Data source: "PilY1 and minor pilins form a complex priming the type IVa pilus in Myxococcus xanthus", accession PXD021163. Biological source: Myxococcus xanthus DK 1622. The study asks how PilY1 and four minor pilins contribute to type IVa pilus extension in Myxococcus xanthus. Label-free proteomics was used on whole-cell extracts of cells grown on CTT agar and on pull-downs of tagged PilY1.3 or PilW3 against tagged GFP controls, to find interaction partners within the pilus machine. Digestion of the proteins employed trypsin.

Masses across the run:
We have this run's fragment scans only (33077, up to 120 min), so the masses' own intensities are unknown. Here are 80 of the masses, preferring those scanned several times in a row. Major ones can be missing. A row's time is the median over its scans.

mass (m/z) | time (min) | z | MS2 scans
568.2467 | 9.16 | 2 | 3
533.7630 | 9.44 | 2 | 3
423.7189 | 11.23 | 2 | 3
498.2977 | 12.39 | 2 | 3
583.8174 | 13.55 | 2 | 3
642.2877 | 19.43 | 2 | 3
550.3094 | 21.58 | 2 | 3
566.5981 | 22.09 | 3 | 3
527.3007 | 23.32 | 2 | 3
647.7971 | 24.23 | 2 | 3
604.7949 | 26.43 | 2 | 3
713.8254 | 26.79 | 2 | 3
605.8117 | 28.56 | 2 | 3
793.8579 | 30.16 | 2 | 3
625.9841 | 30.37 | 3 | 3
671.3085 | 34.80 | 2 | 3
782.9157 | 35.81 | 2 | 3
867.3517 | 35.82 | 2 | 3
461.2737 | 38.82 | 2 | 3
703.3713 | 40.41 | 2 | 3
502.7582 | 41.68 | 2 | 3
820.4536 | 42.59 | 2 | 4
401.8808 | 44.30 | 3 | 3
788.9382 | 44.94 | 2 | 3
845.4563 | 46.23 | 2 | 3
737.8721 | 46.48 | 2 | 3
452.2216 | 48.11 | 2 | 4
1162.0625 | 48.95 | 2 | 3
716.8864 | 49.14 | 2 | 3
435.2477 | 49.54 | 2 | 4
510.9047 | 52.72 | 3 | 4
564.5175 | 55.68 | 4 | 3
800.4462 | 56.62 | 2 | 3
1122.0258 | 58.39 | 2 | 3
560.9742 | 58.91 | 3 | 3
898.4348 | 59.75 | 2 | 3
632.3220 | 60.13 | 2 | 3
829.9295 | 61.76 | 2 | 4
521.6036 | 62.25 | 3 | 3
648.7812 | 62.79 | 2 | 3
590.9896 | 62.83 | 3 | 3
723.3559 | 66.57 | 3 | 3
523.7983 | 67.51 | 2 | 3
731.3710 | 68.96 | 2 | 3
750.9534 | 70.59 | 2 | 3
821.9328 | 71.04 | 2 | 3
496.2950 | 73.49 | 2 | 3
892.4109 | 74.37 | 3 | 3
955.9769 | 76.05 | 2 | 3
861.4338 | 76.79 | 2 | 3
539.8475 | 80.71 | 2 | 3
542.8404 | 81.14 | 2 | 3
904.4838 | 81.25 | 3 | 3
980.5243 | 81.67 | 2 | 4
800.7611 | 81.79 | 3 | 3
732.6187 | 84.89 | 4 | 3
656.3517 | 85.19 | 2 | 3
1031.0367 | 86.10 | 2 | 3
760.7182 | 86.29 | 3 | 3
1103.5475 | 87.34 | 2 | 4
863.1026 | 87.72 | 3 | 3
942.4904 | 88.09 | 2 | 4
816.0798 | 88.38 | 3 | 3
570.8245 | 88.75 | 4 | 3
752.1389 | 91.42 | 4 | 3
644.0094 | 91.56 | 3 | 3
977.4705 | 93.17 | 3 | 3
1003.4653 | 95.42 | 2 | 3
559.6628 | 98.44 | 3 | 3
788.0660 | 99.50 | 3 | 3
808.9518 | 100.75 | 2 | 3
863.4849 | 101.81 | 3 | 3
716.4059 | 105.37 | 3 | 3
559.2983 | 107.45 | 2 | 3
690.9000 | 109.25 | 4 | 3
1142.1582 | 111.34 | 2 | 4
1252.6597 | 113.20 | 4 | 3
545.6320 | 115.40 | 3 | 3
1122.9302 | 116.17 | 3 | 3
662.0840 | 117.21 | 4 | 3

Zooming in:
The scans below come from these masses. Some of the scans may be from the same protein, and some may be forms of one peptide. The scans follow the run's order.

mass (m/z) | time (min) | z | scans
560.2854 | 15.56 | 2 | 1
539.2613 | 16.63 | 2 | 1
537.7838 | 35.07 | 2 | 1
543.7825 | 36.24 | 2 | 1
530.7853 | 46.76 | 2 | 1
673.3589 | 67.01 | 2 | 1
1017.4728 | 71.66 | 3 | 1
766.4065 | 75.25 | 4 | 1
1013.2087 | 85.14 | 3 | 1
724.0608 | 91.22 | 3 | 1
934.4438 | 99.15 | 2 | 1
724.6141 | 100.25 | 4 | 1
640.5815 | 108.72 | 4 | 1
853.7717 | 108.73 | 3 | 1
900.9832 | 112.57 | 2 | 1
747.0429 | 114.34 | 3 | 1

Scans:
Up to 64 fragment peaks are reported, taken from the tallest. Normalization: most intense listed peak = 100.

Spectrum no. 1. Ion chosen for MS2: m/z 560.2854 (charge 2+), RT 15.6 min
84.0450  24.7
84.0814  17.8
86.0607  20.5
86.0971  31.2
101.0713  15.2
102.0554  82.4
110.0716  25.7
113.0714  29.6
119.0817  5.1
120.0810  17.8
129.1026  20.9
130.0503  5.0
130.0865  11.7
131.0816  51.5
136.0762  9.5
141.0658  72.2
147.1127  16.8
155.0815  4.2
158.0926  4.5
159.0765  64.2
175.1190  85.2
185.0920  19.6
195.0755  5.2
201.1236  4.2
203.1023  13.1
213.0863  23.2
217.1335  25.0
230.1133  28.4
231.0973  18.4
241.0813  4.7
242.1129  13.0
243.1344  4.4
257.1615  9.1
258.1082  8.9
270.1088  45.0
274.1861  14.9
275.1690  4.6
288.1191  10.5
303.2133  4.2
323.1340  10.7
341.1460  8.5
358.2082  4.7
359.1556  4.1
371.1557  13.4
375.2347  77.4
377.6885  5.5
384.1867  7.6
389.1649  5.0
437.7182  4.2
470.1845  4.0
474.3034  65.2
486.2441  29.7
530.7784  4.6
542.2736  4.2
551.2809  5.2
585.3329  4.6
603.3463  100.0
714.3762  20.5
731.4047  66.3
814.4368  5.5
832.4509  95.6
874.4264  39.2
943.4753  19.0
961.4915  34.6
Putative peptide: GTETQEVTVR (99%)
From: Periplasmic serine protease, DO/DeqQ family (MXAN_4330, Q1D4B9)
Ions assigned: {"E-H2O immonium": 84.0450, "Q immonium": 101.0713, "E immonium": 102.0554, "a2": 131.0816, "b2-H2O": 141.0658, "y1-NH3": 158.0926, "b2": 159.0765, "y1": 175.1190, "internal VT": 201.1236, "internal TE-CO": 203.1023, "internal TE-H2O": 213.0863, "internal TQ": 230.1133, "internal TE": 231.0973, "y2-NH3": 257.1615, "internal QE": 258.1082, "b3-H2O": 270.1088, "y2": 274.1861, "b3": 288.1191, "internal ETQ-H2O": 341.1460, "y3-NH3": 358.2082, "internal ETQ": 359.1556, "b4-H2O": 371.1557, "y3": 375.2347, "b4": 389.1649, "y4": 474.3034, "precursor-H2O++": 551.2809, "y5-H2O": 585.3329, "y5": 603.3463, "y6-NH3": 714.3762, "y6": 731.4047, "y7-H2O": 814.4368, "y7": 832.4509, "y8-H2O": 943.4753, "y8": 961.4915}

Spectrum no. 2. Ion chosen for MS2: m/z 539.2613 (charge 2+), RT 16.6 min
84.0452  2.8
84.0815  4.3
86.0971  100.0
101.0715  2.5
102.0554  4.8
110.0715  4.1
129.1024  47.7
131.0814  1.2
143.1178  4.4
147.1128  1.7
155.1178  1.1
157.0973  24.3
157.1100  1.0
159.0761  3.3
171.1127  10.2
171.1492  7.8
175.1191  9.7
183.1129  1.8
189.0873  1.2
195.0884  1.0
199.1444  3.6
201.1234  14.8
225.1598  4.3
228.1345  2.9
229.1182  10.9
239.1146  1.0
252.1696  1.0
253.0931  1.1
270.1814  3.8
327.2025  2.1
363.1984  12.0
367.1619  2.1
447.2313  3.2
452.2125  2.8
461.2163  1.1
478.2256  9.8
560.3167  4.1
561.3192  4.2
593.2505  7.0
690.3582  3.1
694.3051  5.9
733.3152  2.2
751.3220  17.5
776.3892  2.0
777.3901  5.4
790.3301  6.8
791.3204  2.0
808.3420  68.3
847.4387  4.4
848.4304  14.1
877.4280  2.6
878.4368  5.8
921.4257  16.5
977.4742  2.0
Putative peptide: GVLGGTDDSTR (99%)
From: Uncharacterized protein (MXAN_3025, Q1D7Y9)
Ions assigned: {"L/I immonium": 86.0971, "a2": 129.1024, "internal GT-CO": 131.0814, "internal LG-CO": 143.1178, "b2": 157.0973, "y1-H2O": 157.1100, "internal GT": 159.0761, "internal LG": 171.1127, "y1": 175.1191, "internal ST": 189.0873, "internal LGG": 228.1345, "b3-H2O": 252.1696, "b3": 270.1814, "b4": 327.2025, "y3": 363.1984, "y7-H2O++": 367.1619, "y9-H2O++": 452.2125, "y9++": 461.2163, "y4": 478.2256, "y5": 593.2505, "y6": 694.3051, "y7-H2O": 733.3152, "y7": 751.3220, "y8-H2O": 790.3301, "y8-NH3": 791.3204, "y8": 808.3420, "y9": 921.4257}

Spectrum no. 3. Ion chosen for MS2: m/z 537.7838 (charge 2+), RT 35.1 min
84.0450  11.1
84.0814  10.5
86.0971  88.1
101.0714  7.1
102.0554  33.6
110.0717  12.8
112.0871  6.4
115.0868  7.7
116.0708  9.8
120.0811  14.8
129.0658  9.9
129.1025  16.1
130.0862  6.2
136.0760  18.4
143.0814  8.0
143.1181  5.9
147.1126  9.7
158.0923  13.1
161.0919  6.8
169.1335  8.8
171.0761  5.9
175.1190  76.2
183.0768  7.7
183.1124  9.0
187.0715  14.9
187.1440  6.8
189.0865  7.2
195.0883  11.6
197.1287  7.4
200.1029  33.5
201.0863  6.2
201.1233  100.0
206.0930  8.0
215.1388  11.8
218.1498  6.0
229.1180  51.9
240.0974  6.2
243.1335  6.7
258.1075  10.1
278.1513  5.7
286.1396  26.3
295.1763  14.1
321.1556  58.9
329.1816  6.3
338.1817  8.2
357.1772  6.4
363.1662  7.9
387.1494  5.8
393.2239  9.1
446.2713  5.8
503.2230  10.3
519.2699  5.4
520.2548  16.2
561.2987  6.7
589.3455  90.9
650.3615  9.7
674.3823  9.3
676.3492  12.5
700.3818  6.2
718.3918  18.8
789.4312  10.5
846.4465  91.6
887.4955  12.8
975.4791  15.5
Putative peptide: VEGAEPVAFR (99%)
From: Uncharacterized protein (MXAN_3025, Q1D7Y9)
Ions assigned: {"E-H2O immonium": 84.0450, "internal GA-CO": 101.0714, "E immonium": 102.0554, "R-NH3 immonium": 112.0871, "F immonium": 120.0811, "internal GA": 129.0658, "y1-NH3": 158.0923, "internal PV-CO": 169.1335, "y1": 175.1190, "internal AE-H2O": 183.0768, "internal EG": 187.0715, "internal PV": 197.1287, "internal AE": 201.0863, "a2": 201.1233, "b2": 229.1180, "internal EGA-H2O": 240.0974, "internal EGA": 258.1075, "b3": 286.1396, "y5++": 295.1763, "a4": 329.1816, "b4": 357.1772, "internal EGAE": 387.1494, "y3": 393.2239, "y5": 589.3455, "y6-H2O": 700.3818, "y6": 718.3918, "y7": 789.4312, "y8": 846.4465}

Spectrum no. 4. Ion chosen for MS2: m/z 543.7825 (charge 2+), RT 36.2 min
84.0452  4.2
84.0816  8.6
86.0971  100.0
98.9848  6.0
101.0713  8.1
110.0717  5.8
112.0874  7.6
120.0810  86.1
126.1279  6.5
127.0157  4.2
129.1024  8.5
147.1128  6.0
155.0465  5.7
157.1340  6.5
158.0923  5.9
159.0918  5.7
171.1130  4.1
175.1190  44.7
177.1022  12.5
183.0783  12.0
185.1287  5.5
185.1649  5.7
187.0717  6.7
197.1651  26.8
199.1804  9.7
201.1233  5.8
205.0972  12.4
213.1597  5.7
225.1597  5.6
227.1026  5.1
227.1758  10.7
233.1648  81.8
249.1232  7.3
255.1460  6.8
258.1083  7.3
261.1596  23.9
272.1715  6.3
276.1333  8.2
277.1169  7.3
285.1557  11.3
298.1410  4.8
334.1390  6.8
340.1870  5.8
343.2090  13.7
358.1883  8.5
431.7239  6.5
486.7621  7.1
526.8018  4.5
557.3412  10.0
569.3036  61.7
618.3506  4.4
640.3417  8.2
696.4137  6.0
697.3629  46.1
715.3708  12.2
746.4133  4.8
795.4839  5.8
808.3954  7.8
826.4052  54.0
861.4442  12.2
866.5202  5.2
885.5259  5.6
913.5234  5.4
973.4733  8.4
Putative peptide: LFEGAPEAPR (99%)
From: Uncharacterized protein (MXAN_3025, Q1D7Y9)
Ions assigned: {"E-H2O immonium": 84.0452, "L/I immonium": 86.0971, "R-NH3 immonium": 112.0874, "F immonium": 120.0810, "y1-NH3": 158.0923, "y1": 175.1190, "internal EG": 187.0717, "internal PE": 227.1026, "a2": 233.1648, "internal FE-CO": 249.1232, "y2-NH3": 255.1460, "internal EGA": 258.1083, "b2": 261.1596, "y2": 272.1715, "internal FE": 277.1169, "y5++": 285.1557, "internal APE": 298.1410, "internal FEG": 334.1390, "y3": 343.2090, "y5": 569.3036, "y6": 640.3417, "y7": 697.3629, "y8-H2O": 808.3954, "y8": 826.4052, "y9": 973.4733}

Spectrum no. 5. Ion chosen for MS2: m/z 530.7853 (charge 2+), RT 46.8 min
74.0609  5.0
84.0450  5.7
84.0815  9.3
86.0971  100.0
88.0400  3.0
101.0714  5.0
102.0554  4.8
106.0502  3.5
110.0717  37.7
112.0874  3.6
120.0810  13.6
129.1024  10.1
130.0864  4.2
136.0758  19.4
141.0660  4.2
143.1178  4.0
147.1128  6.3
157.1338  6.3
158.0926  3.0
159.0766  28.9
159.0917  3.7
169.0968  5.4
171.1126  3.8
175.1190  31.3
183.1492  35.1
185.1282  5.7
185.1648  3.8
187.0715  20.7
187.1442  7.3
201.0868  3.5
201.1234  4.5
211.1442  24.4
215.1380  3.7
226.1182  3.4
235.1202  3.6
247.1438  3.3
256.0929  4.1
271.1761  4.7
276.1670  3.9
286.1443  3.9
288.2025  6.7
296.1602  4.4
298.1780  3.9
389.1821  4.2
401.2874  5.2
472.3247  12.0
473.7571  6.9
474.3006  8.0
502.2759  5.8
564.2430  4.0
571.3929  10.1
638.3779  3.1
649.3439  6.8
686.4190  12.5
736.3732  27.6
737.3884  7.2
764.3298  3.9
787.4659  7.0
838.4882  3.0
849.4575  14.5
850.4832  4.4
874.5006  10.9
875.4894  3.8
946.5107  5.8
Putative peptide: DASTDVALLR (99%)
From: Periplasmic serine protease, DO/DeqQ family (MXAN_4330, Q1D4B9)
Ions assigned: {"T immonium": 74.0609, "L/I immonium": 86.0971, "a1": 88.0400, "R-NH3 immonium": 112.0874, "internal VA-CO": 143.1178, "internal AL-CO": 157.1338, "y1-NH3": 158.0926, "a2": 159.0766, "internal VA": 171.1126, "y1": 175.1190, "internal AL": 185.1282, "b2": 187.0715, "b3-H2O": 256.0929, "y2-NH3": 271.1761, "y2": 288.2025, "y3": 401.2874, "y4": 472.3247, "y5": 571.3929, "y6": 686.4190, "y7": 787.4659, "y8": 874.5006}

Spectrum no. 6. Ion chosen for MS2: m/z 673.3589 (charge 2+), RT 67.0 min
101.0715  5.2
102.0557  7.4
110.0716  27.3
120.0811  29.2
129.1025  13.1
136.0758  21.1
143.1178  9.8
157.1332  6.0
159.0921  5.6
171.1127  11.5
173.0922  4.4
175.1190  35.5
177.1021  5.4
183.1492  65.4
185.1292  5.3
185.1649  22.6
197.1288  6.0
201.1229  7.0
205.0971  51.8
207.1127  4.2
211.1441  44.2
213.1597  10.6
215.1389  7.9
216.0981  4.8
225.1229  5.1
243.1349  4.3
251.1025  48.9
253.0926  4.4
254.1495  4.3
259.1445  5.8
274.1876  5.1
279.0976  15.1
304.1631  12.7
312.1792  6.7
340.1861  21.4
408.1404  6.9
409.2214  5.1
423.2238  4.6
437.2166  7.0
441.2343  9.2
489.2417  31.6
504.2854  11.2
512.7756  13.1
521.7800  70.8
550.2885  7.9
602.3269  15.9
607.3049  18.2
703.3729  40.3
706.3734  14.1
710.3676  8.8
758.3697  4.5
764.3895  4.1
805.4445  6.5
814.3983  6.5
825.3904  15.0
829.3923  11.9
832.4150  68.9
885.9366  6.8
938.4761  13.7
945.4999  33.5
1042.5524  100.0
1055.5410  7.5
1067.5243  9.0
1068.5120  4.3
Putative peptide: FGVPLETLGQER (99%)
From: Uncharacterized protein (MXAN_3025, Q1D7Y9)
Ions assigned: {"Q immonium": 101.0715, "E immonium": 102.0557, "F immonium": 120.0811, "internal LG-CO": 143.1178, "internal LG": 171.1127, "y1": 175.1190, "a2": 177.1021, "internal PL-CO": 183.1492, "internal VP": 197.1288, "b2": 205.0971, "internal PL": 211.1441, "internal TL": 215.1389, "internal LE-H2O": 225.1229, "internal LE": 243.1349, "internal GVP": 254.1495, "b3": 304.1631, "internal PLE": 340.1861, "internal PLET": 441.2343, "y4": 489.2417, "y9-H2O++": 512.7756, "y9++": 521.7800, "y5": 602.3269, "y6": 703.3729, "y7-H2O": 814.3983, "y7": 832.4150, "y8": 945.4999, "b10": 1042.5524}

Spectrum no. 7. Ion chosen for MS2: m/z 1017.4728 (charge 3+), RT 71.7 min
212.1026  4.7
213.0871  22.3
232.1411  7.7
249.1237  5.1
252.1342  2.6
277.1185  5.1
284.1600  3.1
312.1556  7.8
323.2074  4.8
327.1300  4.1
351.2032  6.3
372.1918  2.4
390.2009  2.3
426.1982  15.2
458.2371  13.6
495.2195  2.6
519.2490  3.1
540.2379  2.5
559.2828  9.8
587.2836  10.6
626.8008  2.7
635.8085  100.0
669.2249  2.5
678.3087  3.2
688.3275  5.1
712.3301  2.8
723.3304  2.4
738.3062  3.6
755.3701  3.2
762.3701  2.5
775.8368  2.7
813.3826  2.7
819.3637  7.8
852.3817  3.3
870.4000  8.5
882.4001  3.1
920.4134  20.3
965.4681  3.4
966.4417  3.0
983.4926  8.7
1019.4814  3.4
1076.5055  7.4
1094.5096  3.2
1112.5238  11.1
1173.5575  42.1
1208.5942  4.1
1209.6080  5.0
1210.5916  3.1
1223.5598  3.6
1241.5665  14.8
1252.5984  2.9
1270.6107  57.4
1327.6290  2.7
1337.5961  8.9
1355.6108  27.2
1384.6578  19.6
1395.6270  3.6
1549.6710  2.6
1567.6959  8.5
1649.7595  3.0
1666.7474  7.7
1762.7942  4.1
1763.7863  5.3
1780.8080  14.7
Putative peptide: EFIEVHDLEENPDVNPPGVTMETPEGR (99%)
From: Uncharacterized protein (MXAN_3025, Q1D7Y9)
Ions assigned: {"internal NP": 212.1026, "internal PD": 213.0871, "y2": 232.1411, "a2": 249.1237, "internal PPG": 252.1342, "b2": 277.1185, "internal PDV": 312.1556, "internal NPD": 327.1300, "internal PPGV": 351.2032, "b3-H2O": 372.1918, "b3": 390.2009, "internal NPDV": 426.1982, "y4": 458.2371, "internal HDLE": 495.2195, "b4": 519.2490, "y5": 559.2828, "y11++": 587.2836, "y12-H2O++": 626.8008, "y12++": 635.8085, "b11++": 678.3087, "y6": 688.3275, "b6": 755.3701, "b13-NH3++": 775.8368, "y7": 819.3637, "b7-H2O": 852.3817, "b7": 870.4000, "b15-NH3++": 882.4001, "y8": 920.4134, "b8-H2O": 965.4681, "b8": 983.4926, "y9": 1019.4814, "y10": 1076.5055, "b9-H2O": 1094.5096, "b9": 1112.5238, "y11": 1173.5575, "b10-H2O": 1223.5598, "b10": 1241.5665, "y12-H2O": 1252.5984, "y12": 1270.6107, "b11-H2O": 1337.5961, "b11": 1355.6108, "y13": 1384.6578, "b13-H2O": 1549.6710, "b13": 1567.6959, "b14": 1666.7474, "b15-H2O": 1762.7942, "b15-NH3": 1763.7863, "b15": 1780.8080}

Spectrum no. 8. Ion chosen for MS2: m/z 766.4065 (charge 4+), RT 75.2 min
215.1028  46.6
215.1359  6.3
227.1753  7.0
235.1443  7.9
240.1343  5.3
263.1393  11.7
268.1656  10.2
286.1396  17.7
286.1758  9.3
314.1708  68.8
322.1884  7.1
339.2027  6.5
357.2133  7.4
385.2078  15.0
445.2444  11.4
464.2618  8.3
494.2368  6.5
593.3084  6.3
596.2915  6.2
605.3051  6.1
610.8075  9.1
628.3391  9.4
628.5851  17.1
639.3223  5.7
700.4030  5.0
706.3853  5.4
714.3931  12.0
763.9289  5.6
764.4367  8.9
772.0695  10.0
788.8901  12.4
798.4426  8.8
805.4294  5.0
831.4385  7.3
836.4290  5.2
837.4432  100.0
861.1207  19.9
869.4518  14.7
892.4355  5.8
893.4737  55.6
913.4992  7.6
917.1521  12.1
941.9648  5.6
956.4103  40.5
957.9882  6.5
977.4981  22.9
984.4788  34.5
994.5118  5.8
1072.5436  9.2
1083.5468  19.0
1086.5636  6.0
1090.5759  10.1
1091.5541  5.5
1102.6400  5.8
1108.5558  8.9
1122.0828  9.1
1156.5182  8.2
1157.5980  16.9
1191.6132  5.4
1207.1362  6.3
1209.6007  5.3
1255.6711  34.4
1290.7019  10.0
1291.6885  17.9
Putative peptide: VDVAPAPVAATRPGLAPTTGHVDYLEAAFR (99%)
From: Uncharacterized protein (MXAN_3025, Q1D7Y9)
Ions assigned: {"b2": 215.1028, "internal APA": 240.1343, "internal VAP": 268.1656, "internal DVA": 286.1396, "a3": 286.1758, "b3": 314.1708, "y2": 322.1884, "internal VAPA": 339.2027, "a4": 357.2133, "b4": 385.2078, "y4": 464.2618, "internal PTTGH": 494.2368, "y5": 593.3084, "y10++": 610.8075, "y11++": 639.3223, "y6": 706.3853, "y22+++": 772.0695, "y14++": 788.8901, "y24+++": 837.4432, "y25+++": 861.1207, "y7": 869.4518, "y26+++": 893.4737, "b20-NH3++": 913.4992, "y27+++": 917.1521, "y18++": 957.9882, "y8": 984.4788, "y9": 1083.5468, "y20++": 1086.5636, "y21++": 1122.0828, "y22++": 1157.5980, "y23++": 1207.1362, "y24++": 1255.6711}
Likely interfering peptide: IITHPNFNGNTLDNDIM(ox)LIK, charge 3, m/z 767.06; its peaks: b2 227.1753, y8 977.4981, b9 994.5118, y9 1090.5759, b10 1108.5558, b11 1209.6007

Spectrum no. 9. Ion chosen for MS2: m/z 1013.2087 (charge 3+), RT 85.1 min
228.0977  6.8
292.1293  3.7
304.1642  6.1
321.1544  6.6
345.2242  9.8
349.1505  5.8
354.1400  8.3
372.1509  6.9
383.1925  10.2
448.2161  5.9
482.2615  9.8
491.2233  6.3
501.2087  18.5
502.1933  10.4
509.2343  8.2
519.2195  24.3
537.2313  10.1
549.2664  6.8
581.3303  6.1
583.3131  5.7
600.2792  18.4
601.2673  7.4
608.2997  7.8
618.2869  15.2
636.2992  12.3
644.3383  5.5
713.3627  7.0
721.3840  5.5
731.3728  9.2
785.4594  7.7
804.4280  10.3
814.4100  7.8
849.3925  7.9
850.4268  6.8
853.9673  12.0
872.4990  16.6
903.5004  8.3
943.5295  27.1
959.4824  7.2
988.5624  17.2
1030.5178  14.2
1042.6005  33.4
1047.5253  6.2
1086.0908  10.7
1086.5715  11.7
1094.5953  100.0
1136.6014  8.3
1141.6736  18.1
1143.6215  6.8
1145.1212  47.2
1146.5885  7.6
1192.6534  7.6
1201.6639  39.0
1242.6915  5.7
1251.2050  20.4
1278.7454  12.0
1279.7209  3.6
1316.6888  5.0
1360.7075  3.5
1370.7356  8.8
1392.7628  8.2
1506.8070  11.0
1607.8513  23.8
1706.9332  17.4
Putative peptide: STGSGFVLTPDGLVVTNNHVVASAQQIAVR (99%)
From: Periplasmic serine protease, DO/DeqQ family (MXAN_4330, Q1D4B9)
Ions assigned: {"b3-H2O": 228.0977, "internal SGF": 292.1293, "internal GFV": 304.1642, "y3": 345.2242, "internal GSGF": 349.1505, "b5-H2O": 372.1509, "internal PDGL": 383.1925, "internal PDGLV": 482.2615, "a6": 509.2343, "b6-H2O": 519.2195, "b6": 537.2313, "internal PDGLVV": 581.3303, "a7": 608.2997, "b7-H2O": 618.2869, "b7": 636.2992, "b8-H2O": 731.3728, "y7": 785.4594, "y15++": 804.4280, "b9": 850.4268, "y16++": 853.9673, "y8": 872.4990, "y17++": 903.5004, "y9": 943.5295, "y19++": 988.5624, "y10": 1042.6005, "y21-NH3++": 1086.0908, "y21++": 1094.5953, "y22-NH3++": 1136.6014, "y11": 1141.6736, "y22++": 1145.1212, "y23-H2O++": 1192.6534, "y23++": 1201.6639, "y24-NH3++": 1242.6915, "y24++": 1251.2050, "y12": 1278.7454, "y13": 1392.7628, "y14": 1506.8070, "y15": 1607.8513, "y16": 1706.9332}

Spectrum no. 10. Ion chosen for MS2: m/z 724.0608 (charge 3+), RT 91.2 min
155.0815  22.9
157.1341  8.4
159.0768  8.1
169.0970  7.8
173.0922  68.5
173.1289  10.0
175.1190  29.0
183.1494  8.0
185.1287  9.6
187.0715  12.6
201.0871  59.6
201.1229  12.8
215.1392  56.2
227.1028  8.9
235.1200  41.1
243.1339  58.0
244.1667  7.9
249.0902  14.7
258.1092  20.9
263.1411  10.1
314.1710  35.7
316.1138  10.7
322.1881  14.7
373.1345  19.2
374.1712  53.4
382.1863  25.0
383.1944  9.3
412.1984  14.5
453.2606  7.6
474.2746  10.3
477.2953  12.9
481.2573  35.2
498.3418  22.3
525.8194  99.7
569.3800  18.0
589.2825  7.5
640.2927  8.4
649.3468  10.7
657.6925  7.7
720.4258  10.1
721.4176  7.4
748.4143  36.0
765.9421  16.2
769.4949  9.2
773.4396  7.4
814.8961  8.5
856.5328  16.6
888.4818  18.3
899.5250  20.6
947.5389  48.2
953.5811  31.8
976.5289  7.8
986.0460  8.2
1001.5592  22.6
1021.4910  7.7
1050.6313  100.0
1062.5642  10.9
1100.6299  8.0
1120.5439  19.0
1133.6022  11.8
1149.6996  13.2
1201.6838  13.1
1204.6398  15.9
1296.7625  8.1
Putative peptide: AEGDPGIPHFVPPSSLAPLIR (99%)
From: Periplasmic serine protease, DO/DeqQ family (MXAN_4330, Q1D4B9)
Ions assigned: {"internal PG": 155.0815, "internal LA-CO": 157.1341, "internal EG-CO": 159.0768, "internal AP": 169.0970, "a2": 173.0922, "internal SL-CO": 173.1289, "y1": 175.1190, "internal LA": 185.1287, "internal EG": 187.0715, "b2": 201.0871, "internal SL": 201.1229, "internal PH": 235.1200, "b3": 258.1092, "b4": 373.1345, "internal PHF": 382.1863, "internal DPGI": 383.1944, "y9++": 477.2953, "internal PHFV": 481.2573, "y4": 498.3418, "y10++": 525.8194, "y5": 569.3800, "b7": 640.2927, "internal PGIPHF": 649.3468, "y14++": 765.9421, "y7": 769.4949, "y8": 856.5328, "y17++": 899.5250, "y9": 953.5811, "y10": 1050.6313, "b11": 1120.5439, "y11": 1149.6996, "y12": 1296.7625}

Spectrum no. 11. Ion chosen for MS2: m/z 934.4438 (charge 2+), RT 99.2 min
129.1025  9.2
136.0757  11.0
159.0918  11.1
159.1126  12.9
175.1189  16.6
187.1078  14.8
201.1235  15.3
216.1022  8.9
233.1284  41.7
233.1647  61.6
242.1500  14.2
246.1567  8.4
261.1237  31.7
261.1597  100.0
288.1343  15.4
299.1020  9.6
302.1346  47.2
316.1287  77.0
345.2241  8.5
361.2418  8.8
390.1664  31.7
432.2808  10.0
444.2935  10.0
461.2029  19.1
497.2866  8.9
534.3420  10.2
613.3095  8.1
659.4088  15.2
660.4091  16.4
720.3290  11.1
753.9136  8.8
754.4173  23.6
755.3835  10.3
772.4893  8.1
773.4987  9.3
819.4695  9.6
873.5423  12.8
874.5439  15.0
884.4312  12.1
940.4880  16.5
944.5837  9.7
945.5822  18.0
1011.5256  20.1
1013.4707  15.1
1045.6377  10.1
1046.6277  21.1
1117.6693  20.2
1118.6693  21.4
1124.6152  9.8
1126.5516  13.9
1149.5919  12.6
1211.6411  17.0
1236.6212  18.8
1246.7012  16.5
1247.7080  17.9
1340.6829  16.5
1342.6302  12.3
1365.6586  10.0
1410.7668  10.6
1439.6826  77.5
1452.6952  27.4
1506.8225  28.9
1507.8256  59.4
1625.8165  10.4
Putative peptide: WEIPSELEEAAYQFR (99%)
From: Uncharacterized protein (MXAN_3025, Q1D7Y9)
Ions assigned: {"Y immonium": 136.0757, "W immonium": 159.0918, "y1": 175.1189, "a2": 288.1343, "b2": 316.1287, "y6": 755.3835, "y7": 884.4312, "y8": 1013.4707, "y9": 1126.5516, "y11": 1342.6302, "y12": 1439.6826}
Likely interfering peptide: SVDISESSNEFLDVVAR, charge 2, m/z 933.96; its peaks: b2 187.1078, y2 246.1567, b3 302.1346, y3 345.2241, y4 444.2935, y7 819.4695, y10 1149.5919, y11 1236.6212, y12 1365.6586, y13 1452.6952

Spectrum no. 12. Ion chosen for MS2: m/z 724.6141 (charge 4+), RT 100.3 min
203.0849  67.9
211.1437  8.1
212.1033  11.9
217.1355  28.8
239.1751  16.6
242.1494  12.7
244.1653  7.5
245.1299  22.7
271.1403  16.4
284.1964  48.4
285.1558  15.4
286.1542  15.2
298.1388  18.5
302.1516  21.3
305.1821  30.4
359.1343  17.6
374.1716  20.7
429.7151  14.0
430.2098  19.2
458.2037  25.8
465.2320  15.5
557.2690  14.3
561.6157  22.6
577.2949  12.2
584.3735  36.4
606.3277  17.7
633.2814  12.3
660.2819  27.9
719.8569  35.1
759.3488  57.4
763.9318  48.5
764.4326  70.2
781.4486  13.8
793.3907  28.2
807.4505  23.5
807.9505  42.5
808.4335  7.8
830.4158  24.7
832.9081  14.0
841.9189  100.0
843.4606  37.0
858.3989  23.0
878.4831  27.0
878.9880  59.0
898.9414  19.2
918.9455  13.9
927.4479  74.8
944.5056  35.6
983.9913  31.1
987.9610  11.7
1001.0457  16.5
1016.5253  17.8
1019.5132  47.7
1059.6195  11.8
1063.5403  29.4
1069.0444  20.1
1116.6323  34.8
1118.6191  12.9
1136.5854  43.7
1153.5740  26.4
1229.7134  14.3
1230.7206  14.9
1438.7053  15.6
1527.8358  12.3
Putative peptide: MAVGDWVVAIGNPFGLDHSVSHGMISAK (99%)
From: Periplasmic serine protease, DO/DeqQ family (MXAN_4330, Q1D4B9)
Ions assigned: {"b2": 203.0849, "internal NP": 212.1033, "internal PF-CO": 217.1355, "internal AIG": 242.1494, "internal PF": 245.1299, "internal VAI": 284.1964, "internal IGN": 285.1558, "internal WV": 286.1542, "b3": 302.1516, "y3": 305.1821, "internal GDW": 359.1343, "internal VGDW": 458.2037, "y16+++": 561.6157, "y11++": 577.2949, "y6": 606.3277, "b6": 660.2819, "y14++": 719.8569, "b7": 759.3488, "y15++": 793.3907, "y8": 830.4158, "y16-H2O++": 832.9081, "y16++": 841.9189, "y17++": 898.9414, "y18-NH3++": 918.9455, "y18++": 927.4479, "y10": 1016.5253, "y20++": 1019.5132, "y21++": 1069.0444, "y11": 1153.5740, "y14": 1438.7053}

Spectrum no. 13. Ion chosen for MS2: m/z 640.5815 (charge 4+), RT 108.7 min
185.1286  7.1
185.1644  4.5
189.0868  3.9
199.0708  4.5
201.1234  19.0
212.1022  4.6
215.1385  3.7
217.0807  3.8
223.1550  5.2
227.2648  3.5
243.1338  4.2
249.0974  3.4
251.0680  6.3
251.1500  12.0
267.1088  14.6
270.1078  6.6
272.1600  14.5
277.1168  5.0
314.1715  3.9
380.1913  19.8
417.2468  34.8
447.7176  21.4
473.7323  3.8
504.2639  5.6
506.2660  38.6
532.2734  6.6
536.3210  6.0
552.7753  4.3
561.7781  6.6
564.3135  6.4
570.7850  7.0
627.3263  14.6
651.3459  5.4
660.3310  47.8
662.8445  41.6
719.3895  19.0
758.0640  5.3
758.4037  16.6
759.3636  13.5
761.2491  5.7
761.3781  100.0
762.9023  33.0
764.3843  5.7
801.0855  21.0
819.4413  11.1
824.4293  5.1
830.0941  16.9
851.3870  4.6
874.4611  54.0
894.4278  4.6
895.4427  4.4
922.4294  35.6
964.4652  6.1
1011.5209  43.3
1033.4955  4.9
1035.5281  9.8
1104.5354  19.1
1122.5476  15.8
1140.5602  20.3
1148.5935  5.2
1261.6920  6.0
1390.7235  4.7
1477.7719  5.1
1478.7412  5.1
Putative peptide: ASETVRDYLSLALEHLTGADLER (99%)
From: Uncharacterized protein (MXAN_3025, Q1D7Y9)
Ions assigned: {"internal LA": 185.1286, "internal SE-CO": 189.0868, "internal SE-H2O": 199.0708, "internal TV": 201.1234, "internal LT": 215.1385, "internal SE": 217.0807, "internal HL-CO": 223.1550, "internal LE": 243.1338, "internal EH-H2O": 249.0974, "internal HL": 251.1500, "internal EH": 267.1088, "b3-H2O": 270.1078, "internal SLA": 272.1600, "internal ALE": 314.1715, "b7++": 380.1913, "y3": 417.2468, "y9++": 506.2660, "y4": 532.2734, "b10-H2O++": 552.7753, "b10++": 561.7781, "y10++": 570.7850, "y11++": 627.3263, "y6": 660.3310, "y12++": 662.8445, "y13++": 719.3895, "y20+++": 758.0640, "b7": 759.3636, "y7": 761.3781, "y14++": 762.9023, "y21+++": 801.0855, "y15++": 819.4413, "y22+++": 830.0941, "y8": 874.4611, "a8": 894.4278, "b8": 922.4294, "y9": 1011.5209, "b9": 1035.5281, "b10-H2O": 1104.5354, "b10": 1122.5476, "y10": 1140.5602}

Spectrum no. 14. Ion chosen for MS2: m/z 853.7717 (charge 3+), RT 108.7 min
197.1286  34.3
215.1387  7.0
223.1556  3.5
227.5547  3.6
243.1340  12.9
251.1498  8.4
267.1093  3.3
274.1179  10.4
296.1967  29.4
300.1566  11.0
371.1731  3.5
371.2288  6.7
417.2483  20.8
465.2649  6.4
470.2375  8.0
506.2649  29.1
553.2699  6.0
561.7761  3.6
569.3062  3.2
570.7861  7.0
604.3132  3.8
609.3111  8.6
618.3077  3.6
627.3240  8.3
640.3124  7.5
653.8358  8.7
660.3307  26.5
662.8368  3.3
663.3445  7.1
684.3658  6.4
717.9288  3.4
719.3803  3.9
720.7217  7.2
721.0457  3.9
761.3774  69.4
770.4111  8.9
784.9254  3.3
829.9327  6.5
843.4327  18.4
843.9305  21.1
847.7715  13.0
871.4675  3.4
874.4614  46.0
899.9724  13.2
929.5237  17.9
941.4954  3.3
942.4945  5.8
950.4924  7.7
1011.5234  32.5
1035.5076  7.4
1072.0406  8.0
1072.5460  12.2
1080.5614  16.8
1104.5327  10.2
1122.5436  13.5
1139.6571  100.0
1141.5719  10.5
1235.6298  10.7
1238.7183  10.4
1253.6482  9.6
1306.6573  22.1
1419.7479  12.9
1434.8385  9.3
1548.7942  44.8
The same neutral mass as scan 13, at another charge and at about the same time. Recurring here: scan 13's y7, y8, y9, y9++, y10++, y11++, y12++ and y13++.
Putative peptide: ASETVRDYLSLALEHLTGADLER (90%)
From: Uncharacterized protein (MXAN_3025, Q1D7Y9)
Ions assigned: {"internal LT-H2O": 197.1286, "internal LT": 215.1387, "internal HL-CO": 223.1556, "internal LE": 243.1340, "internal HL": 251.1498, "internal EH": 267.1093, "internal ADL": 300.1566, "y3": 417.2483, "y9++": 506.2649, "b10-NH3++": 553.2699, "b10++": 561.7761, "y10++": 570.7861, "b11-H2O++": 609.3111, "y11++": 627.3240, "b12++": 653.8358, "y6": 660.3307, "y12++": 662.8368, "y13++": 719.3803, "y7": 761.3774, "b15++": 843.4327, "b15++ 13C": 843.9305, "precursor-H2O+++": 847.7715, "y8": 874.4614, "b16++": 899.9724, "b17-H2O++": 941.4954, "b17++": 950.4924, "y9": 1011.5234, "b9": 1035.5076, "b20++": 1072.0406, "b20++ 13C": 1072.5460, "b10-H2O": 1104.5327, "b10": 1122.5436, "b11": 1235.6298, "y11": 1253.6482, "b12": 1306.6573, "b13": 1419.7479, "b14": 1548.7942}
Likely interfering peptide: SWPVVPLPAFSVGPVR, charge 2, m/z 854.48; its peaks: b2 274.1179, b3 371.1731, b4 470.2375, b5 569.3062, y9 929.5237, y11 1139.6571, y12 1238.7183, y14 1434.8385

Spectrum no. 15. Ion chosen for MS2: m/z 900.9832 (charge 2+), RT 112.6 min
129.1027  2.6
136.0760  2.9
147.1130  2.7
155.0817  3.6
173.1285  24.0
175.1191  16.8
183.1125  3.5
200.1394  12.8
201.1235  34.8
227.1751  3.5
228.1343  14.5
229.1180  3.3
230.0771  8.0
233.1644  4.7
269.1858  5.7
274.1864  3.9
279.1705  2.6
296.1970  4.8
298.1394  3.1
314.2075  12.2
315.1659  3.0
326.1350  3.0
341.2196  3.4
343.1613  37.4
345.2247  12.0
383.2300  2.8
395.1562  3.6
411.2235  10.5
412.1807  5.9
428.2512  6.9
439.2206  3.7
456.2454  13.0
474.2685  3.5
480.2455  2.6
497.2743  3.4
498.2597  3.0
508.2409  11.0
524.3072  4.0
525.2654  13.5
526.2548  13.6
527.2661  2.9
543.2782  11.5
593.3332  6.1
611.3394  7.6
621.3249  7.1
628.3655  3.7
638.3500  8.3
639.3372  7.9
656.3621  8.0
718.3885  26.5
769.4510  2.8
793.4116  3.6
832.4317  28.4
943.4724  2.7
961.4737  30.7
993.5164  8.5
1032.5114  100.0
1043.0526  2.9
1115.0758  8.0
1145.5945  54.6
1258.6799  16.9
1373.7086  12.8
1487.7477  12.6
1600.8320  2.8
Putative peptide: SLLNDLIAENPFEAVR (90%)
From: Uncharacterized protein (MXAN_3025, Q1D7Y9)
Ions assigned: {"a2": 173.1285, "y1": 175.1191, "b2-H2O": 183.1125, "internal LN-CO": 200.1394, "b2": 201.1235, "internal LL": 227.1751, "internal LN": 228.1343, "internal DL": 229.1180, "internal ND": 230.0771, "y2": 274.1864, "b3-H2O": 296.1970, "b3": 314.2075, "internal LLN": 341.2196, "internal LND": 343.1613, "y3": 345.2247, "b4-NH3": 411.2235, "internal AENP": 412.1807, "b4": 428.2512, "internal LLND": 456.2454, "y4": 474.2685, "y9-NH3++": 508.2409, "b5-H2O": 525.2654, "b5-NH3": 526.2548, "b5": 543.2782, "a6": 628.3655, "b6-H2O": 638.3500, "b6-NH3": 639.3372, "b6": 656.3621, "y6": 718.3885, "b7": 769.4510, "y7": 832.4317, "y8-H2O": 943.4724, "y8": 961.4737, "y9": 1032.5114, "y10": 1145.5945, "y11": 1258.6799, "y12": 1373.7086, "y13": 1487.7477, "y14": 1600.8320}

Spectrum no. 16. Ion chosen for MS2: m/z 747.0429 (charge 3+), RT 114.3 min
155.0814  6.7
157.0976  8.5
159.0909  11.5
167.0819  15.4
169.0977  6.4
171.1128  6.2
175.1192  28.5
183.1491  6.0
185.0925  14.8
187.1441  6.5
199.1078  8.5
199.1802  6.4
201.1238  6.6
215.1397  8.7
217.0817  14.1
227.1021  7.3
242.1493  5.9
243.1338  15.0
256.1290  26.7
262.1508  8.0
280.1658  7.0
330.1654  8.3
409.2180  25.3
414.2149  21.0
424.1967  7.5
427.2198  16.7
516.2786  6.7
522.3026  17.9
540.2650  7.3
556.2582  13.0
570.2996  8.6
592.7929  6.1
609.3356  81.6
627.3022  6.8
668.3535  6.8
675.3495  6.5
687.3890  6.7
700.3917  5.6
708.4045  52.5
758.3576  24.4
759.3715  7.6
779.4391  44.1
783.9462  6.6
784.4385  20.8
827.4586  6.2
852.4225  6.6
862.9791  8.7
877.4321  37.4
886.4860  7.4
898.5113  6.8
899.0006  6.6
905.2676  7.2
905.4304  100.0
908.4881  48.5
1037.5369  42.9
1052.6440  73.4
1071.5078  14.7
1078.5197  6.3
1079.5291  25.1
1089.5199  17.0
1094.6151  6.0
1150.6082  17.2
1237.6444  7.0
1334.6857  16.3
Putative peptide: GRLQDMGFPSLEEAVSLFSR (99%)
From: Uncharacterized protein (MXAN_3025, Q1D7Y9)
Ions assigned: {"internal PS-CO": 157.0976, "internal PS-H2O": 167.0819, "internal AV": 171.1128, "y1": 175.1192, "internal PS": 185.0925, "internal SL": 201.1238, "internal LE-CO": 215.1397, "internal LQ": 242.1493, "internal LE": 243.1338, "y2": 262.1508, "internal SLE": 330.1654, "y3": 409.2180, "internal PSLE": 427.2198, "y4": 522.3026, "internal PSLEE": 556.2582, "b5": 570.2996, "b11-H2O++": 592.7929, "y5": 609.3356, "internal PSLEEA": 627.3022, "y6": 708.4045, "b7": 758.3576, "y7": 779.4391, "a8": 877.4321, "b8": 905.4304, "y8": 908.4881, "y9": 1037.5369, "b10-H2O": 1071.5078, "b10": 1089.5199, "y10": 1150.6082, "y11": 1237.6444, "y12": 1334.6857}

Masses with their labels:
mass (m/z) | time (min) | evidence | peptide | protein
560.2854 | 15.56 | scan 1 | GTETQEVTVR | Periplasmic serine protease, DO/DeqQ family (Q1D4B9)
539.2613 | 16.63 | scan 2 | GVLGGTDDSTR | Uncharacterized protein (Q1D7Y9)
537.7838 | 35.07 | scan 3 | VEGAEPVAFR | Uncharacterized protein (Q1D7Y9)
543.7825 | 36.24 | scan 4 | LFEGAPEAPR | Uncharacterized protein (Q1D7Y9)
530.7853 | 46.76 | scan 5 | DASTDVALLR | Periplasmic serine protease, DO/DeqQ family (Q1D4B9)
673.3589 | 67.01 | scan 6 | FGVPLETLGQER | Uncharacterized protein (Q1D7Y9)
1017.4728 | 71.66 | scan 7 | EFIEVHDLEENPDVNPPGVTMETPEGR | Uncharacterized protein (Q1D7Y9)
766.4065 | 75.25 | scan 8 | VDVAPAPVAATRPGLAPTTGHVDYLEAAFR | Uncharacterized protein (Q1D7Y9)
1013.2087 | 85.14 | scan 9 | STGSGFVLTPDGLVVTNNHVVASAQQIAVR | Periplasmic serine protease, DO/DeqQ family (Q1D4B9)
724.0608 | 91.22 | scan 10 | AEGDPGIPHFVPPSSLAPLIR | Periplasmic serine protease, DO/DeqQ family (Q1D4B9)
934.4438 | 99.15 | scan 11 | WEIPSELEEAAYQFR | Uncharacterized protein (Q1D7Y9)
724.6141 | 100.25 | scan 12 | MAVGDWVVAIGNPFGLDHSVSHGMISAK | Periplasmic serine protease, DO/DeqQ family (Q1D4B9)
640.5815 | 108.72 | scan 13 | ASETVRDYLSLALEHLTGADLER | Uncharacterized protein (Q1D7Y9)
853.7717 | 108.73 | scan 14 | ASETVRDYLSLALEHLTGADLER | Uncharacterized protein (Q1D7Y9)
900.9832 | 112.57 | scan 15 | SLLNDLIAENPFEAVR | Uncharacterized protein (Q1D7Y9)
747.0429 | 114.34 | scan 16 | GRLQDMGFPSLEEAVSLFSR | Uncharacterized protein (Q1D7Y9)

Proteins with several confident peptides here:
- Scans 1, 5, 9, 10 and 12: 5 peptides of Periplasmic serine protease, DO/DeqQ family (MXAN_4330, Q1D4B9). These scans cover residues 61-81, 106-135, 150-159, 179-206 and 356-365 of its 477 residues.
- Scans 2, 3, 4, 6, 7, 8, 11, 13, 14, 15 and 16: 10 peptides of Uncharacterized protein (MXAN_3025, Q1D7Y9). These scans cover residues 147-173, 190-205, 212-226, 228-277, 315-337, 404-413, 437-447, 453-464 and 496-505 of its 571 residues.